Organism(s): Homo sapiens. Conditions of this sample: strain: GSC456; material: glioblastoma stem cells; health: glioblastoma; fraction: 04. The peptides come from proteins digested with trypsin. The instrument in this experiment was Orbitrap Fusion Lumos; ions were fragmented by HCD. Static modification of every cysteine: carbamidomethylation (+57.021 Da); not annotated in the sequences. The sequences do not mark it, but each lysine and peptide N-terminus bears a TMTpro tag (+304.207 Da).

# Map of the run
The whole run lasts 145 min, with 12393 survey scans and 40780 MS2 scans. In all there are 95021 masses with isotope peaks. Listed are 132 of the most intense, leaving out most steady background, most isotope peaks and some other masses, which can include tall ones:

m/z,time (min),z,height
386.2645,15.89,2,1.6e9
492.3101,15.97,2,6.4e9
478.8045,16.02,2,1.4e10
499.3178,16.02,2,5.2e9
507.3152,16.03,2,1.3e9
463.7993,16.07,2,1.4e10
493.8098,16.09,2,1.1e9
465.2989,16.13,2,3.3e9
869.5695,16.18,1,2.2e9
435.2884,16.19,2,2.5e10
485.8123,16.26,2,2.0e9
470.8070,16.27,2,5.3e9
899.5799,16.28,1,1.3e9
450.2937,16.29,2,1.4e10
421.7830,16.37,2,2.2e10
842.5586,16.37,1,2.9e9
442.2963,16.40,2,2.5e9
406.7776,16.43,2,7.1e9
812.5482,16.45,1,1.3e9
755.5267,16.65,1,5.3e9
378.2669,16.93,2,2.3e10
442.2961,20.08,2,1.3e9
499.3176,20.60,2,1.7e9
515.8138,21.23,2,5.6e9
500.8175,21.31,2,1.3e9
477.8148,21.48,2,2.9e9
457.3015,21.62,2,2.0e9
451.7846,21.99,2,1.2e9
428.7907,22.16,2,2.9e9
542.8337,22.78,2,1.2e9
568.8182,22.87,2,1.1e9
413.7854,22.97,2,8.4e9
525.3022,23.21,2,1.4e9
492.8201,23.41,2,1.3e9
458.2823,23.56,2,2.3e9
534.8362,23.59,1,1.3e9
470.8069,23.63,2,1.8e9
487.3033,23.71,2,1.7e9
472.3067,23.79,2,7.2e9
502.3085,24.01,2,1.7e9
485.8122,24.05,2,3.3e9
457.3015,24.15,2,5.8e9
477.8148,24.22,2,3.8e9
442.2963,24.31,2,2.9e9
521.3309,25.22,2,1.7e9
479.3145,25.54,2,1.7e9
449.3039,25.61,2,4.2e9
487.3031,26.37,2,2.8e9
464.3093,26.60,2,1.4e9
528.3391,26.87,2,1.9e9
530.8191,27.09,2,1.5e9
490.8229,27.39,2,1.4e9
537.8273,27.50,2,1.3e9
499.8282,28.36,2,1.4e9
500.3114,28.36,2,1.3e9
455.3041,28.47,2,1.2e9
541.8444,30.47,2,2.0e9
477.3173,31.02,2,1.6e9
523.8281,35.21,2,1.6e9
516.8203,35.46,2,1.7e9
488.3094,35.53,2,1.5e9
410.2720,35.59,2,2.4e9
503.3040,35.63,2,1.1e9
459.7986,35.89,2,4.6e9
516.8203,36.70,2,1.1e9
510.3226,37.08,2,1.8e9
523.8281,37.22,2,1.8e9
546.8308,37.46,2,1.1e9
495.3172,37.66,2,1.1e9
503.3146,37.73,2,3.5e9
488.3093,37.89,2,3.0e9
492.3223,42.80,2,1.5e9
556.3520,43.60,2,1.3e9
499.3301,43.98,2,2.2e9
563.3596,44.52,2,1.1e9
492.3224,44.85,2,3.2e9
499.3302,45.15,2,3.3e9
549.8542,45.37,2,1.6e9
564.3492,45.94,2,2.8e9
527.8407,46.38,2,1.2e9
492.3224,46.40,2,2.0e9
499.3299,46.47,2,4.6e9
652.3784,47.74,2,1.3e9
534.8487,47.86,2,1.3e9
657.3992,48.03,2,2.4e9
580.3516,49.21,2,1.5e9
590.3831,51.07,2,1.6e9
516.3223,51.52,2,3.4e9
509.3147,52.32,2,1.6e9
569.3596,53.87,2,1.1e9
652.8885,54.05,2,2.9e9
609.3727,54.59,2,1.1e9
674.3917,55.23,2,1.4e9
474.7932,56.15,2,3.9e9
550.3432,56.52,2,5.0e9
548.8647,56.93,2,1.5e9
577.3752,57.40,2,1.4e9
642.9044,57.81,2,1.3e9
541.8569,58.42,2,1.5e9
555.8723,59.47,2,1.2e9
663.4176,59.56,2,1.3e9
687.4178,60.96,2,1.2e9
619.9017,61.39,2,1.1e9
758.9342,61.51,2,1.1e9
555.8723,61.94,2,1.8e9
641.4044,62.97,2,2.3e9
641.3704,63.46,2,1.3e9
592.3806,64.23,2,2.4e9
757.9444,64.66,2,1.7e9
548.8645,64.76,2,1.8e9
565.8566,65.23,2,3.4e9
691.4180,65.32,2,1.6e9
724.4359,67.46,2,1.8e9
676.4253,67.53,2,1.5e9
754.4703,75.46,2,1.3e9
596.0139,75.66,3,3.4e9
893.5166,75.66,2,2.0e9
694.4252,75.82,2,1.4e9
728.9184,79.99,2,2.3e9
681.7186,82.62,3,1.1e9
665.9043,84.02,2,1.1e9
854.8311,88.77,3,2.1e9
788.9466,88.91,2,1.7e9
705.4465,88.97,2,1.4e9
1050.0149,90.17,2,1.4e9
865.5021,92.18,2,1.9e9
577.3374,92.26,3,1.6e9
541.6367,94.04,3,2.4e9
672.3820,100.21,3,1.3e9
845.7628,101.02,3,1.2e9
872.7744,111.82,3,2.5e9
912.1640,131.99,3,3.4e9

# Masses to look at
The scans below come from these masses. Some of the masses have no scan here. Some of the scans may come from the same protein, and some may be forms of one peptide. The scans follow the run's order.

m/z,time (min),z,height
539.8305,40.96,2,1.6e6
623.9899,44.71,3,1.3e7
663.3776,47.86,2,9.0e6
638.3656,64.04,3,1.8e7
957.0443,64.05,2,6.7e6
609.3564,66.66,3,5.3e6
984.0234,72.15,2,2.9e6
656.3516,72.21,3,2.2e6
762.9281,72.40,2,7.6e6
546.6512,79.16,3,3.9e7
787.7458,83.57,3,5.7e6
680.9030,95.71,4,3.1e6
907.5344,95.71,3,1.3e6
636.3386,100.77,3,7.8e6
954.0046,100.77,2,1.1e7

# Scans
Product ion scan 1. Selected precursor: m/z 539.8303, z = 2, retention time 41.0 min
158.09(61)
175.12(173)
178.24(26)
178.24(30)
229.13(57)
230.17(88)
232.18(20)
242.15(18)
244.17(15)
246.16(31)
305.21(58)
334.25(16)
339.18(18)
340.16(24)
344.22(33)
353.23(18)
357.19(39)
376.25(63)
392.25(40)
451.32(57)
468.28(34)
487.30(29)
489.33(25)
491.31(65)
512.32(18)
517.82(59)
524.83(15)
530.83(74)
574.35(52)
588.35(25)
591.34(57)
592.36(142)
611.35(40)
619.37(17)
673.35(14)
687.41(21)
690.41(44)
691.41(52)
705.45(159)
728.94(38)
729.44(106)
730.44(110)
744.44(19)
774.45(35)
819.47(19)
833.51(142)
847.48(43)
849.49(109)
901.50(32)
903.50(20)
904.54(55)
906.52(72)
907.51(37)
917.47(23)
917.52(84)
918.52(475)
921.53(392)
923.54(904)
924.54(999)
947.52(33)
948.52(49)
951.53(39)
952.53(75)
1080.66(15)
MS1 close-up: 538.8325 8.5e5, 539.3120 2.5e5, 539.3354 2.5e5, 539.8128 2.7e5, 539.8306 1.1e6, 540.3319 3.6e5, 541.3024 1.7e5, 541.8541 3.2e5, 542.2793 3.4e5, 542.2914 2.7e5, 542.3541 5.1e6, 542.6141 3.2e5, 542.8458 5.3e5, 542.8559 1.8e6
Top candidate: SVTIQAR (confidence 99%)
Protein: Coiled-coil domain-containing protein 6 (CCDC6, Q16204)
Annotation: 175.12: y1; 705.45: b4; 833.51: b5; 592.36: b3; 530.83: parent-H2O++; 491.31: b2; 158.09: y1-NH3; 305.21: tag ion; 229.13: y2-NH3; 904.54: b6; 574.35: b3-H2O; 392.25: b1; 357.19: y3-NH3; 246.16: y2; 487.30: y4; 588.35: y5; 687.41: y6

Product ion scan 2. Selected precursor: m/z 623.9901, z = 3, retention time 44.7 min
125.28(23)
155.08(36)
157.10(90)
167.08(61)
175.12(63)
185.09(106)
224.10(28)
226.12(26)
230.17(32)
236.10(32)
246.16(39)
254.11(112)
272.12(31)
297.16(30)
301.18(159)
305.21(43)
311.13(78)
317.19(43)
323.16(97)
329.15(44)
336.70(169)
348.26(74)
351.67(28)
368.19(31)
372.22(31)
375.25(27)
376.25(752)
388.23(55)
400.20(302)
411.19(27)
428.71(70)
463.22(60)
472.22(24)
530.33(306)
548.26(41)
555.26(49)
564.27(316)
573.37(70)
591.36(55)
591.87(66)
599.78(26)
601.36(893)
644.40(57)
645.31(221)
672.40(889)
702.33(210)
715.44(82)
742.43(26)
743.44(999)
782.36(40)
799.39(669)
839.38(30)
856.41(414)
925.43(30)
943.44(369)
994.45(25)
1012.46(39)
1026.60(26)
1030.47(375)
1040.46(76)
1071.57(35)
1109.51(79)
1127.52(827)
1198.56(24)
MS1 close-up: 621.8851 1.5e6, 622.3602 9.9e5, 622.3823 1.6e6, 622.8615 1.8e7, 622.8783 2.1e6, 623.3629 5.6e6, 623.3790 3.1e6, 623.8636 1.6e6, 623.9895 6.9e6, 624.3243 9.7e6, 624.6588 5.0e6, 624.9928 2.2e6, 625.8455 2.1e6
Top candidate: APGAAAPSSGPGPCAAAR (confidence 99%)
Protein: Phosphatidylinositol 3,4,5-trisphosphate-dependent Rac exchanger 1 protein (PREX1, Q8TCU6)
Annotation: 743.44: b6; 601.36: b4; 672.40: b5; 1127.52: y12; 376.25: b1; 799.39: y8; 856.41: y9; 1030.47: y11; 943.44: y10; 564.27: y12++; 530.33: b3; 400.20: y8++; 645.31: y6; 702.33: y7; 254.11: internal-PSS-H2O; 185.09: internal-PS; 323.16: y6++; 157.10: internal-PS-CO; 715.44: a6; 1109.51: y12-H2O; 348.26: a1; 428.71: y9++; 573.37: a4; 175.12: y1; 167.08: internal-PS-H2O; 463.22: y10-H2O++; 644.40: a5; 388.23: y4; 555.26: y12-H2O++; 329.15: internal-PSSG; 317.19: y3; 305.21: tag ion; 548.26: y5; 782.36: y8-NH3; 1012.46: y11-H2O; 246.16: y2; 155.08: internal-PG; 1071.57: b10; 272.12: internal-PSS; 368.19: internal-PGAAA; 839.38: y9-NH3; 297.16: internal-PGAA; 925.43: y10-H2O; 351.67: y7++; 226.12: internal-PGA; 599.78: y13++; 1198.56: y13; 472.22: y10++

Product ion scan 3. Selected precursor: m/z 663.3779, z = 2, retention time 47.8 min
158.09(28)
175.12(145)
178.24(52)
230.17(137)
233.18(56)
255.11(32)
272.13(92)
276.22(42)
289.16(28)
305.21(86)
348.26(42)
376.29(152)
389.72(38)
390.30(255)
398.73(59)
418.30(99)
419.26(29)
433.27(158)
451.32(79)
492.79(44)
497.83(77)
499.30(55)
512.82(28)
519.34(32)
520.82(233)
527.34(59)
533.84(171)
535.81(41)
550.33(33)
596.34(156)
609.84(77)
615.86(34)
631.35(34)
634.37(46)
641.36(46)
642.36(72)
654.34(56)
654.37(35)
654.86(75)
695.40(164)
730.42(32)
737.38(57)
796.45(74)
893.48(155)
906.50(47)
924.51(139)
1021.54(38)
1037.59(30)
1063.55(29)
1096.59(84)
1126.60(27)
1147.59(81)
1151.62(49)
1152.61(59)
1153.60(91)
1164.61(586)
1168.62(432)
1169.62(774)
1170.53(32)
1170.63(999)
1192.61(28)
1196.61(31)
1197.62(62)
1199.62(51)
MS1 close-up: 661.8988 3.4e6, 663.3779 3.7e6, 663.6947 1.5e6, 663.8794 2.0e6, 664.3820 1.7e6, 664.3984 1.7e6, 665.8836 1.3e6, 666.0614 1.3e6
Top candidate: QYVTQINR (confidence 99%)
Protein: Phosphatidylinositol 3,4,5-trisphosphate-dependent Rac exchanger 1 protein (PREX1, Q8TCU6)
Annotation: 695.40: b3; 433.27: b1; 596.34: b2; 893.48: y7; 175.12: y1; 924.51: b5; 272.13: y2-NH3; 305.21: tag ion; 654.86: parent-NH3++; 796.45: b4; 906.50: b5-H2O; 654.37: parent-H2O++; 631.35: y5; 730.42: y6; 1037.59: b6; 158.09: y1-NH3; 289.16: y2

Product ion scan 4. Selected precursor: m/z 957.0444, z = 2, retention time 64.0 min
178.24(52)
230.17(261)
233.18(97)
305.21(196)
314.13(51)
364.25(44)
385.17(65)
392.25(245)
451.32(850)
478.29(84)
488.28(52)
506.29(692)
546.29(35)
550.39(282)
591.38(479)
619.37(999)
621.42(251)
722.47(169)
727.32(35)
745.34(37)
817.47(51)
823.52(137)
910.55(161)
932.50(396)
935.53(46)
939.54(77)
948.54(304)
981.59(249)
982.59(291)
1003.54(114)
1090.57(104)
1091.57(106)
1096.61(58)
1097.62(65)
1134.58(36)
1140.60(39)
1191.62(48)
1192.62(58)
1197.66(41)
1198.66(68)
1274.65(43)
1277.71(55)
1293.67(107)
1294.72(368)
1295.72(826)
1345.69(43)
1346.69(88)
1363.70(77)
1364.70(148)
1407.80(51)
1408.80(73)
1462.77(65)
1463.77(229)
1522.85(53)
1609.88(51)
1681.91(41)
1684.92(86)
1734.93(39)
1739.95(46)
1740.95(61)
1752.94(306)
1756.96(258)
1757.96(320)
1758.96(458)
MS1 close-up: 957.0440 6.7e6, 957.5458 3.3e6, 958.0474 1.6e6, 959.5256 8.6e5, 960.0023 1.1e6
Top candidate: SNLPTDASTTAVK (confidence 99%)
Protein: Phosphatidylinositol 3,4,5-trisphosphate-dependent Rac exchanger 1 protein (PREX1, Q8TCU6)
Annotation: 619.37: b3; 451.32: y1; 506.29: b2; 591.38: a3; 932.50: b6; 1294.72: y10; 982.59: y7 iso1; 550.39: y2; 621.42: y3; 981.59: y7; 392.25: b1; 305.21: tag ion; 722.47: y4; 910.55: y6; 823.52: y5; 1003.54: b7; 1091.57: b8 iso1; 1090.57: b8; 478.29: a2; 1363.70: b11; 1408.80: y11 iso1; 1462.77: b12; 385.17: internal-PTDA; 1097.62: y8 iso1; 1192.62: b9 iso1; 1096.61: y8; 488.28: b2-H2O; 314.13: internal-PTD; 817.47: b5; 1407.80: y11; 1191.62: b9; 364.25: a1; 1274.65: b10-H2O; 1345.69: b11-H2O; 1197.66: y9

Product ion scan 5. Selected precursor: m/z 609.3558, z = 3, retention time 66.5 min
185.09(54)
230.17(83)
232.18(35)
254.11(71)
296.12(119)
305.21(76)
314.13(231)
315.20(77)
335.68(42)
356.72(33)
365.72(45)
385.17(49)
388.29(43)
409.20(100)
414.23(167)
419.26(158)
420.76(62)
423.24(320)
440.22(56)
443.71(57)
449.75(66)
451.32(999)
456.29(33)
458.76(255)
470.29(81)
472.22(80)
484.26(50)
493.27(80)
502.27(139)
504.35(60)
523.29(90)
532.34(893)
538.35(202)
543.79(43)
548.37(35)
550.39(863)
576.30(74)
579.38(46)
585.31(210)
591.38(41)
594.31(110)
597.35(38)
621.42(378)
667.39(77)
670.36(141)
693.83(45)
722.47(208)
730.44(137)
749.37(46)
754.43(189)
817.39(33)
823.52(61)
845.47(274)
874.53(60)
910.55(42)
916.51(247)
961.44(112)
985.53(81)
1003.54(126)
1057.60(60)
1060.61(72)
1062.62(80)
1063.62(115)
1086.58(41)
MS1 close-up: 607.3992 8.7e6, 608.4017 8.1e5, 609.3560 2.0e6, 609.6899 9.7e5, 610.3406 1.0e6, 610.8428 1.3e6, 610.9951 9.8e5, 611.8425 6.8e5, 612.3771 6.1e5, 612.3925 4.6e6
Relative to scan 4, this peptide measures about 87.03 Da lighter. Shared peaks include that scan's y1, y2, y3, y4, y5 and y6. Shifted by that mass: that scan's b2 to 419.26 (b1 here), b3 to 532.34 (b2 here), b5 to 730.44 (b4 here), b6 to 845.47 (b5 here), b7 to 916.51 (b6 here).
Top candidate: NLPTDASTTAVK (confidence 99%)
Protein: Phosphatidylinositol 3,4,5-trisphosphate-dependent Rac exchanger 1 protein (PREX1, Q8TCU6)
Annotation: 451.32: y1; 532.34: b2; 550.39: y2; 621.42: y3; 845.47: b5; 916.51: b6; 314.13: internal-PTD; 722.47: y4; 419.26: b1; 730.44: b4; 1003.54: b7; 296.12: internal-PTD-H2O; 985.53: b7-H2O; 305.21: tag ion; 823.52: y5; 504.35: a2; 385.17: internal-PTDA; 910.55: y6; 1086.58: b8-H2O

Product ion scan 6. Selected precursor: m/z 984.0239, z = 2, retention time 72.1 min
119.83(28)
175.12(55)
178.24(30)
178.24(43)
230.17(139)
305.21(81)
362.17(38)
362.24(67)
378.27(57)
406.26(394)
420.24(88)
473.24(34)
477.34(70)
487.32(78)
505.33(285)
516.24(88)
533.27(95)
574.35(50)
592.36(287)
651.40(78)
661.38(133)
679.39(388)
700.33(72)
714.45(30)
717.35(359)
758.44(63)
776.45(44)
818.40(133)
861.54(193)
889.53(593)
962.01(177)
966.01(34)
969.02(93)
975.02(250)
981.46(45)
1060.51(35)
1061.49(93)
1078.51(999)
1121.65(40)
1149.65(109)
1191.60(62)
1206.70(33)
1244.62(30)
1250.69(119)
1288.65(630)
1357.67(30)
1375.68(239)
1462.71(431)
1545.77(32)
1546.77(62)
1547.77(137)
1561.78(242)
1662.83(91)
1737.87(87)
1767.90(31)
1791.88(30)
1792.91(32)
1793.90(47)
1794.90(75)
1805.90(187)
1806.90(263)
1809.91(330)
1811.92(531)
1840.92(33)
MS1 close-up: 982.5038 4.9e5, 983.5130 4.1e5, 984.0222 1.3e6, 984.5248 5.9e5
Top candidate: TVSSPIPYTPSPSSSR (confidence 99%)
Protein: Coiled-coil domain-containing protein 6 (CCDC6, Q16204)
Annotation: 1078.51: y10; 1288.65: y12; 889.53: b6; 1462.71: y14; 406.26: b1; 679.39: b4; 717.35: y7; 592.36: b3; 505.33: b2; 975.02: parent-H2O++; 1561.78: y15; 1375.68: y13; 861.54: a6; 661.38: b4-H2O; 818.40: y8; 1250.69: b9; 1149.65: b8; 533.27: y5; 1061.49: y10-NH3; 516.24: y5-NH3; 305.21: tag ion; 651.40: a4; 487.32: b2-H2O; 700.33: y7-NH3; 477.34: a2; 758.44: b5-H2O; 1191.60: y11; 378.27: a1; 175.12: y1; 574.35: b3-H2O; 981.46: y9; 776.45: b5; 1121.65: a8; 362.17: internal-PYT; 1060.51: y10-H2O; 1357.67: y13-H2O

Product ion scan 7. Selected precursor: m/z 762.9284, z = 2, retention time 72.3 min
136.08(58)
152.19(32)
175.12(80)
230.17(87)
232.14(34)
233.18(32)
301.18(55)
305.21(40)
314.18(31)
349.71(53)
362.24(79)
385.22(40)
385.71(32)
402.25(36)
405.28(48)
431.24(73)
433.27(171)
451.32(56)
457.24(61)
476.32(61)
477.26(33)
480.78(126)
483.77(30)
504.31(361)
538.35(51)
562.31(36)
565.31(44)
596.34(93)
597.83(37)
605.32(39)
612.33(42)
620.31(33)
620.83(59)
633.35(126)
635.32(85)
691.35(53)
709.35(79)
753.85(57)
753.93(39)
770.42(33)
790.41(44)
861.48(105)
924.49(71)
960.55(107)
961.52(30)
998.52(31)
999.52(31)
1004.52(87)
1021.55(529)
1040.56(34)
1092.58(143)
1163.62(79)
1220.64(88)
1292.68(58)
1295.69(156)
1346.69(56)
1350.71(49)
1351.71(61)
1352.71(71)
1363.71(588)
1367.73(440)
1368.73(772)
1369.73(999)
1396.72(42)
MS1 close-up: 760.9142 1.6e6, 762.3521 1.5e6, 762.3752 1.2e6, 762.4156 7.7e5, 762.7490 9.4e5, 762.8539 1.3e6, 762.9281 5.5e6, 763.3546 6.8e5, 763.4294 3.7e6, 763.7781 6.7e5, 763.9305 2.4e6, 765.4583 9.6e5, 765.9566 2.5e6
Top candidate: GAAPPYVYAVGR (confidence 99%)
Protein: Phosphatidylinositol 3,4,5-trisphosphate-dependent Rac exchanger 1 protein (PREX1, Q8TCU6)
Annotation: 1021.55: y9; 504.31: b3; 433.27: b2; 1092.58: y10; 960.55: b7; 861.48: b6; 1004.52: y9-NH3; 175.12: y1; 362.24: b1; 1163.62: y11; 924.49: y8; 457.24: internal-PPYV; 476.32: a3; 136.08: immonium Y; 691.35: internal-PPYVYA; 405.28: a2; 565.31: y5; 305.21: tag ion; 385.22: y4-NH3; 753.93: parent-H2O++; 402.25: y4; 232.14: y2; 620.31: internal-PPYVY; 314.18: y3-NH3

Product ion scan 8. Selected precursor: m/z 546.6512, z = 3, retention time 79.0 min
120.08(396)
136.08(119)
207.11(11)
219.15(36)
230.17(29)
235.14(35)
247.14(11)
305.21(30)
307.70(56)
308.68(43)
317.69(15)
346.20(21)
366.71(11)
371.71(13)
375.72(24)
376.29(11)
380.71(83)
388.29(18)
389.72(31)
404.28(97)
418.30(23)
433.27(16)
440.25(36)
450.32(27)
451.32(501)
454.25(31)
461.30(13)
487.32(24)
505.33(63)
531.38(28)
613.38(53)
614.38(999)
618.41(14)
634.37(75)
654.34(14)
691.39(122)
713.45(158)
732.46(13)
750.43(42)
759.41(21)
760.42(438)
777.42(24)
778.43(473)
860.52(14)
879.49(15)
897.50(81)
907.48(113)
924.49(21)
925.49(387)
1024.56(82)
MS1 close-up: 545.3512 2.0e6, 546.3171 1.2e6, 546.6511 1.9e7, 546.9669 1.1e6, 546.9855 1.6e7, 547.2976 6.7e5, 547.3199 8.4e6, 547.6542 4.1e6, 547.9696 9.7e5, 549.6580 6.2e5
Top candidate: VTEGSFVYK (confidence 99%)
Protein: Rab GDP dissociation inhibitor beta (GDI2, P50395)
Annotation: 614.38: y2; 451.32: y1; 778.43: b5; 760.42: b5-H2O; 120.08: immonium F; 925.49: b6; 713.45: y3; 691.39: b4; 136.08: immonium Y; 907.48: b6-H2O; 404.28: b1; 1024.56: b7; 897.50: a6; 634.37: b3; 505.33: b2; 307.70: y2++; 750.43: a5; 219.15: internal-FV-CO; 305.21: tag ion; 487.32: b2-H2O; 860.52: y4; 247.14: internal-FV; 376.29: a1

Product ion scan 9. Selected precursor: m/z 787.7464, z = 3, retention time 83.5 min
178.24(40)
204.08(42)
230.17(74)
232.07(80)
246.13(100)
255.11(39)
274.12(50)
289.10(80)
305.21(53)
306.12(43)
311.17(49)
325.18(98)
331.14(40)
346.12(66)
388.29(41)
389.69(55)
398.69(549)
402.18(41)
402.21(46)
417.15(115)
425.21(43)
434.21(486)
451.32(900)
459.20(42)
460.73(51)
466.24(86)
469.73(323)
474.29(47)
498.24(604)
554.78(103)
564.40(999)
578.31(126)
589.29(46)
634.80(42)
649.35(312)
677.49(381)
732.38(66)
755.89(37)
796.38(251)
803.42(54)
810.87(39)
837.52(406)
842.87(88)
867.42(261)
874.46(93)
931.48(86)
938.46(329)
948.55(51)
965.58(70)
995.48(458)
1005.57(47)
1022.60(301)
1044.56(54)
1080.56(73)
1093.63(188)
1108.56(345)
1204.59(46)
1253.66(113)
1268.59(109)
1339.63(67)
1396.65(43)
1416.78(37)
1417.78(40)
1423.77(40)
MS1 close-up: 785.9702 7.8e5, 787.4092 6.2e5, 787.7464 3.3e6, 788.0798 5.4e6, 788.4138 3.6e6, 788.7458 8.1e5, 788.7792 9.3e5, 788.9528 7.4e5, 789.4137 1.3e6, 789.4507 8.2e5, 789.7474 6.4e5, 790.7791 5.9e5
Top candidate: GSEAM(ox)AAGLCAGQCILK (confidence 99%)
Protein: Phosphatidylinositol 3,4,5-trisphosphate-dependent Rac exchanger 1 protein (PREX1, Q8TCU6)
Annotation: 564.40: y2; 451.32: y1; 995.48: b8; 837.52: y4; 677.49: y3; 1108.56: b9; 938.46: b7; 649.35: b4; 1022.60: y6; 867.42: b6; 796.38: b5; 1093.63: y7; 578.31: b3; 417.15: internal-CAGQ; 1253.66: y8; 1268.59: b10; 246.13: internal-LC-CO; 874.46: b7-CH4SO; 931.48: b8-CH4SO; 232.07: internal-CA; 289.10: internal-QC; 1080.56: a9; 965.58: y5; 1339.63: b11; 732.38: b5-CH4SO; 346.12: internal-GQC; 1044.56: b9-CH4SO; 803.42: b6-CH4SO; 305.21: tag ion; 948.55: y5-NH3; 274.12: internal-LC; 1005.57: y6-NH3; 1204.59: b10-CH4SO; 1396.65: b12; 204.08: internal-CA-CO; 459.20: internal-GQCI; 402.18: internal-QCI; 1423.77: y10; 331.14: internal-GLC

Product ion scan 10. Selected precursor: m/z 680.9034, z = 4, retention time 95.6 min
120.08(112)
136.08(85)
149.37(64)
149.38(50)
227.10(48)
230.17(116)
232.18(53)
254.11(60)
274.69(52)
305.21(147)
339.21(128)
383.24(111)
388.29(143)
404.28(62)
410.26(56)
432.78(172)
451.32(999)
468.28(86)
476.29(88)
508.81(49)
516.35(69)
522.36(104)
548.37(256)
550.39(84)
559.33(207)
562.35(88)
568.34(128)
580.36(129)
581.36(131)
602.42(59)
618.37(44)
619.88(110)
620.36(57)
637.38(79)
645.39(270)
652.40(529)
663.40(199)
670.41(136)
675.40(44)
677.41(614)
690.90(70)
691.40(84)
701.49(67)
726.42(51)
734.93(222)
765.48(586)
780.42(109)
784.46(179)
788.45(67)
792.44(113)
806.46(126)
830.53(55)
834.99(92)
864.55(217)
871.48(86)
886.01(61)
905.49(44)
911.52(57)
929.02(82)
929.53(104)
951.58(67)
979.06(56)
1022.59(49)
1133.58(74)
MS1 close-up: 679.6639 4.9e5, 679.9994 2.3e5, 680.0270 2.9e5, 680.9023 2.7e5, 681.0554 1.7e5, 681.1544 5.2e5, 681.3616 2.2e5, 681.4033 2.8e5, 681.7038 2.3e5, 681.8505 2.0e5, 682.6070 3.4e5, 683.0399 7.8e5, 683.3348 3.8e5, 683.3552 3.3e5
Top candidate: YIAIVSTTVETKEPEK (confidence 99%)
Protein: Rab GDP dissociation inhibitor beta (GDI2, P50395)
Annotation: 451.32: y1; 677.41: y3; 765.48: b4; 652.40: b3; 645.39: internal-ETK-H2O; 734.93: y7++; 864.55: b5; 663.40: internal-ETK; 784.46: y8++; 305.21: tag ion; 670.41: y6++; 581.36: b2; 580.36: y2; 339.21: y3++; 806.46: y4; 792.44: internal-ETKE; 619.88: y5++; 929.53: y11++ iso1; 834.99: y9++; 562.35: y2-H2O; 468.28: b1; 136.08: immonium Y; 929.02: y11++; 951.58: b6; 788.45: y4-H2O; 1022.59: b13++; 227.10: internal-EP

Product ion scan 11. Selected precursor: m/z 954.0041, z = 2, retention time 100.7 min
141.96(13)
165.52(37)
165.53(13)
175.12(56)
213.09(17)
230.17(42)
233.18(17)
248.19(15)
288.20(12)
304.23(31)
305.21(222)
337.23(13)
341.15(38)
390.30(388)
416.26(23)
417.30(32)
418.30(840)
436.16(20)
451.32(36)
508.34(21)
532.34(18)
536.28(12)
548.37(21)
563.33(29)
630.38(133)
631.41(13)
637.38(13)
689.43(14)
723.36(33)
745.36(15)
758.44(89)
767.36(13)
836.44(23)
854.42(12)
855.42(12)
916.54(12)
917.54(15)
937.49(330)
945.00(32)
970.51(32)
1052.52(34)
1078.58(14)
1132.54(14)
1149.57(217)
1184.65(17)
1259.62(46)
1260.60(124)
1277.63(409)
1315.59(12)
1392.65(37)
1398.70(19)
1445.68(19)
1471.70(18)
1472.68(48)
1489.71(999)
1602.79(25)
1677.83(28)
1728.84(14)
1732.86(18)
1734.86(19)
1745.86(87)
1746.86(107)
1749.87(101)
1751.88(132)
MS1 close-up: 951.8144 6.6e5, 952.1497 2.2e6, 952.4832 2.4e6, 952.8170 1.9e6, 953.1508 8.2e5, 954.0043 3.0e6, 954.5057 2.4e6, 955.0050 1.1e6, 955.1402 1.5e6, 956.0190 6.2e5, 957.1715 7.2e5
Top candidate: IPDQPDTLCFQIR (confidence 99%)
Protein: Phosphatidylinositol 3,4,5-trisphosphate-dependent Rac exchanger 1 protein (PREX1, Q8TCU6)
Annotation: 1489.71: y12; 418.30: b1; 1277.63: y10; 390.30: a1; 937.49: y7; 305.21: tag ion; 1149.57: y9; 630.38: b3; 1260.60: y10-NH3; 758.44: b4; 175.12: y1; 1472.68: y12-NH3; 1259.62: y10-H2O; 341.15: internal-PDQ; 1392.65: y11; 1052.52: y8; 723.36: y5; 970.51: b6; 945.00: parent-H2O++; 563.33: y4; 1602.79: b11-NH3; 836.44: y6; 416.26: y3; 436.16: internal-CFQ; 1471.70: y12-H2O; 213.09: internal-PD; 1184.65: b8; 745.36: y12++; 1132.54: y9-NH3; 288.20: y2

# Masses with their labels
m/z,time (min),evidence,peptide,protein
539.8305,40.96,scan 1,SVTIQAR,CCDC6
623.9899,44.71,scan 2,APGAAAPSSGPGPCAAAR,PREX1
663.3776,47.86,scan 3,QYVTQINR,PREX1
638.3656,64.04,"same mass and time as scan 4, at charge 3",SNLPTDASTTAVK,PREX1
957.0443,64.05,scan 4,SNLPTDASTTAVK,PREX1
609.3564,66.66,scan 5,NLPTDASTTAVK,PREX1
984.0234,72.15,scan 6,TVSSPIPYTPSPSSSR,CCDC6
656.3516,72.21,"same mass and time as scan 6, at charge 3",TVSSPIPYTPSPSSSR,CCDC6
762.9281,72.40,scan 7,GAAPPYVYAVGR,PREX1
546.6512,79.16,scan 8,VTEGSFVYK,GDI2
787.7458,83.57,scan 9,GSEAM(ox)AAGLCAGQCILK,PREX1
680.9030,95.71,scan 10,YIAIVSTTVETKEPEK,GDI2
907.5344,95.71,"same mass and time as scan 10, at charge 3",YIAIVSTTVETKEPEK,GDI2
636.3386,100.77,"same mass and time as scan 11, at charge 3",IPDQPDTLCFQIR,PREX1
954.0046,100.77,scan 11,IPDQPDTLCFQIR,PREX1

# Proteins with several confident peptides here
- Scans 1 and 6: 2 peptides of Coiled-coil domain-containing protein 6 (CCDC6, Q16204). These scans cover residues 98-104 and 349-364 of its 474 residues.
- Scans 2, 3, 4, 5, 7, 9 and 11: 7 peptides of Phosphatidylinositol 3,4,5-trisphosphate-dependent Rac exchanger 1 protein (PREX1, Q8TCU6). These scans cover residues 24-41, 712-753, 1095-1102 and 1516-1528 of its 1659 residues.
- Scans 8 and 10: 2 peptides of Rab GDP dissociation inhibitor beta (GDI2, P50395). These scans cover residues 104-112 and 349-364 of its 445 residues.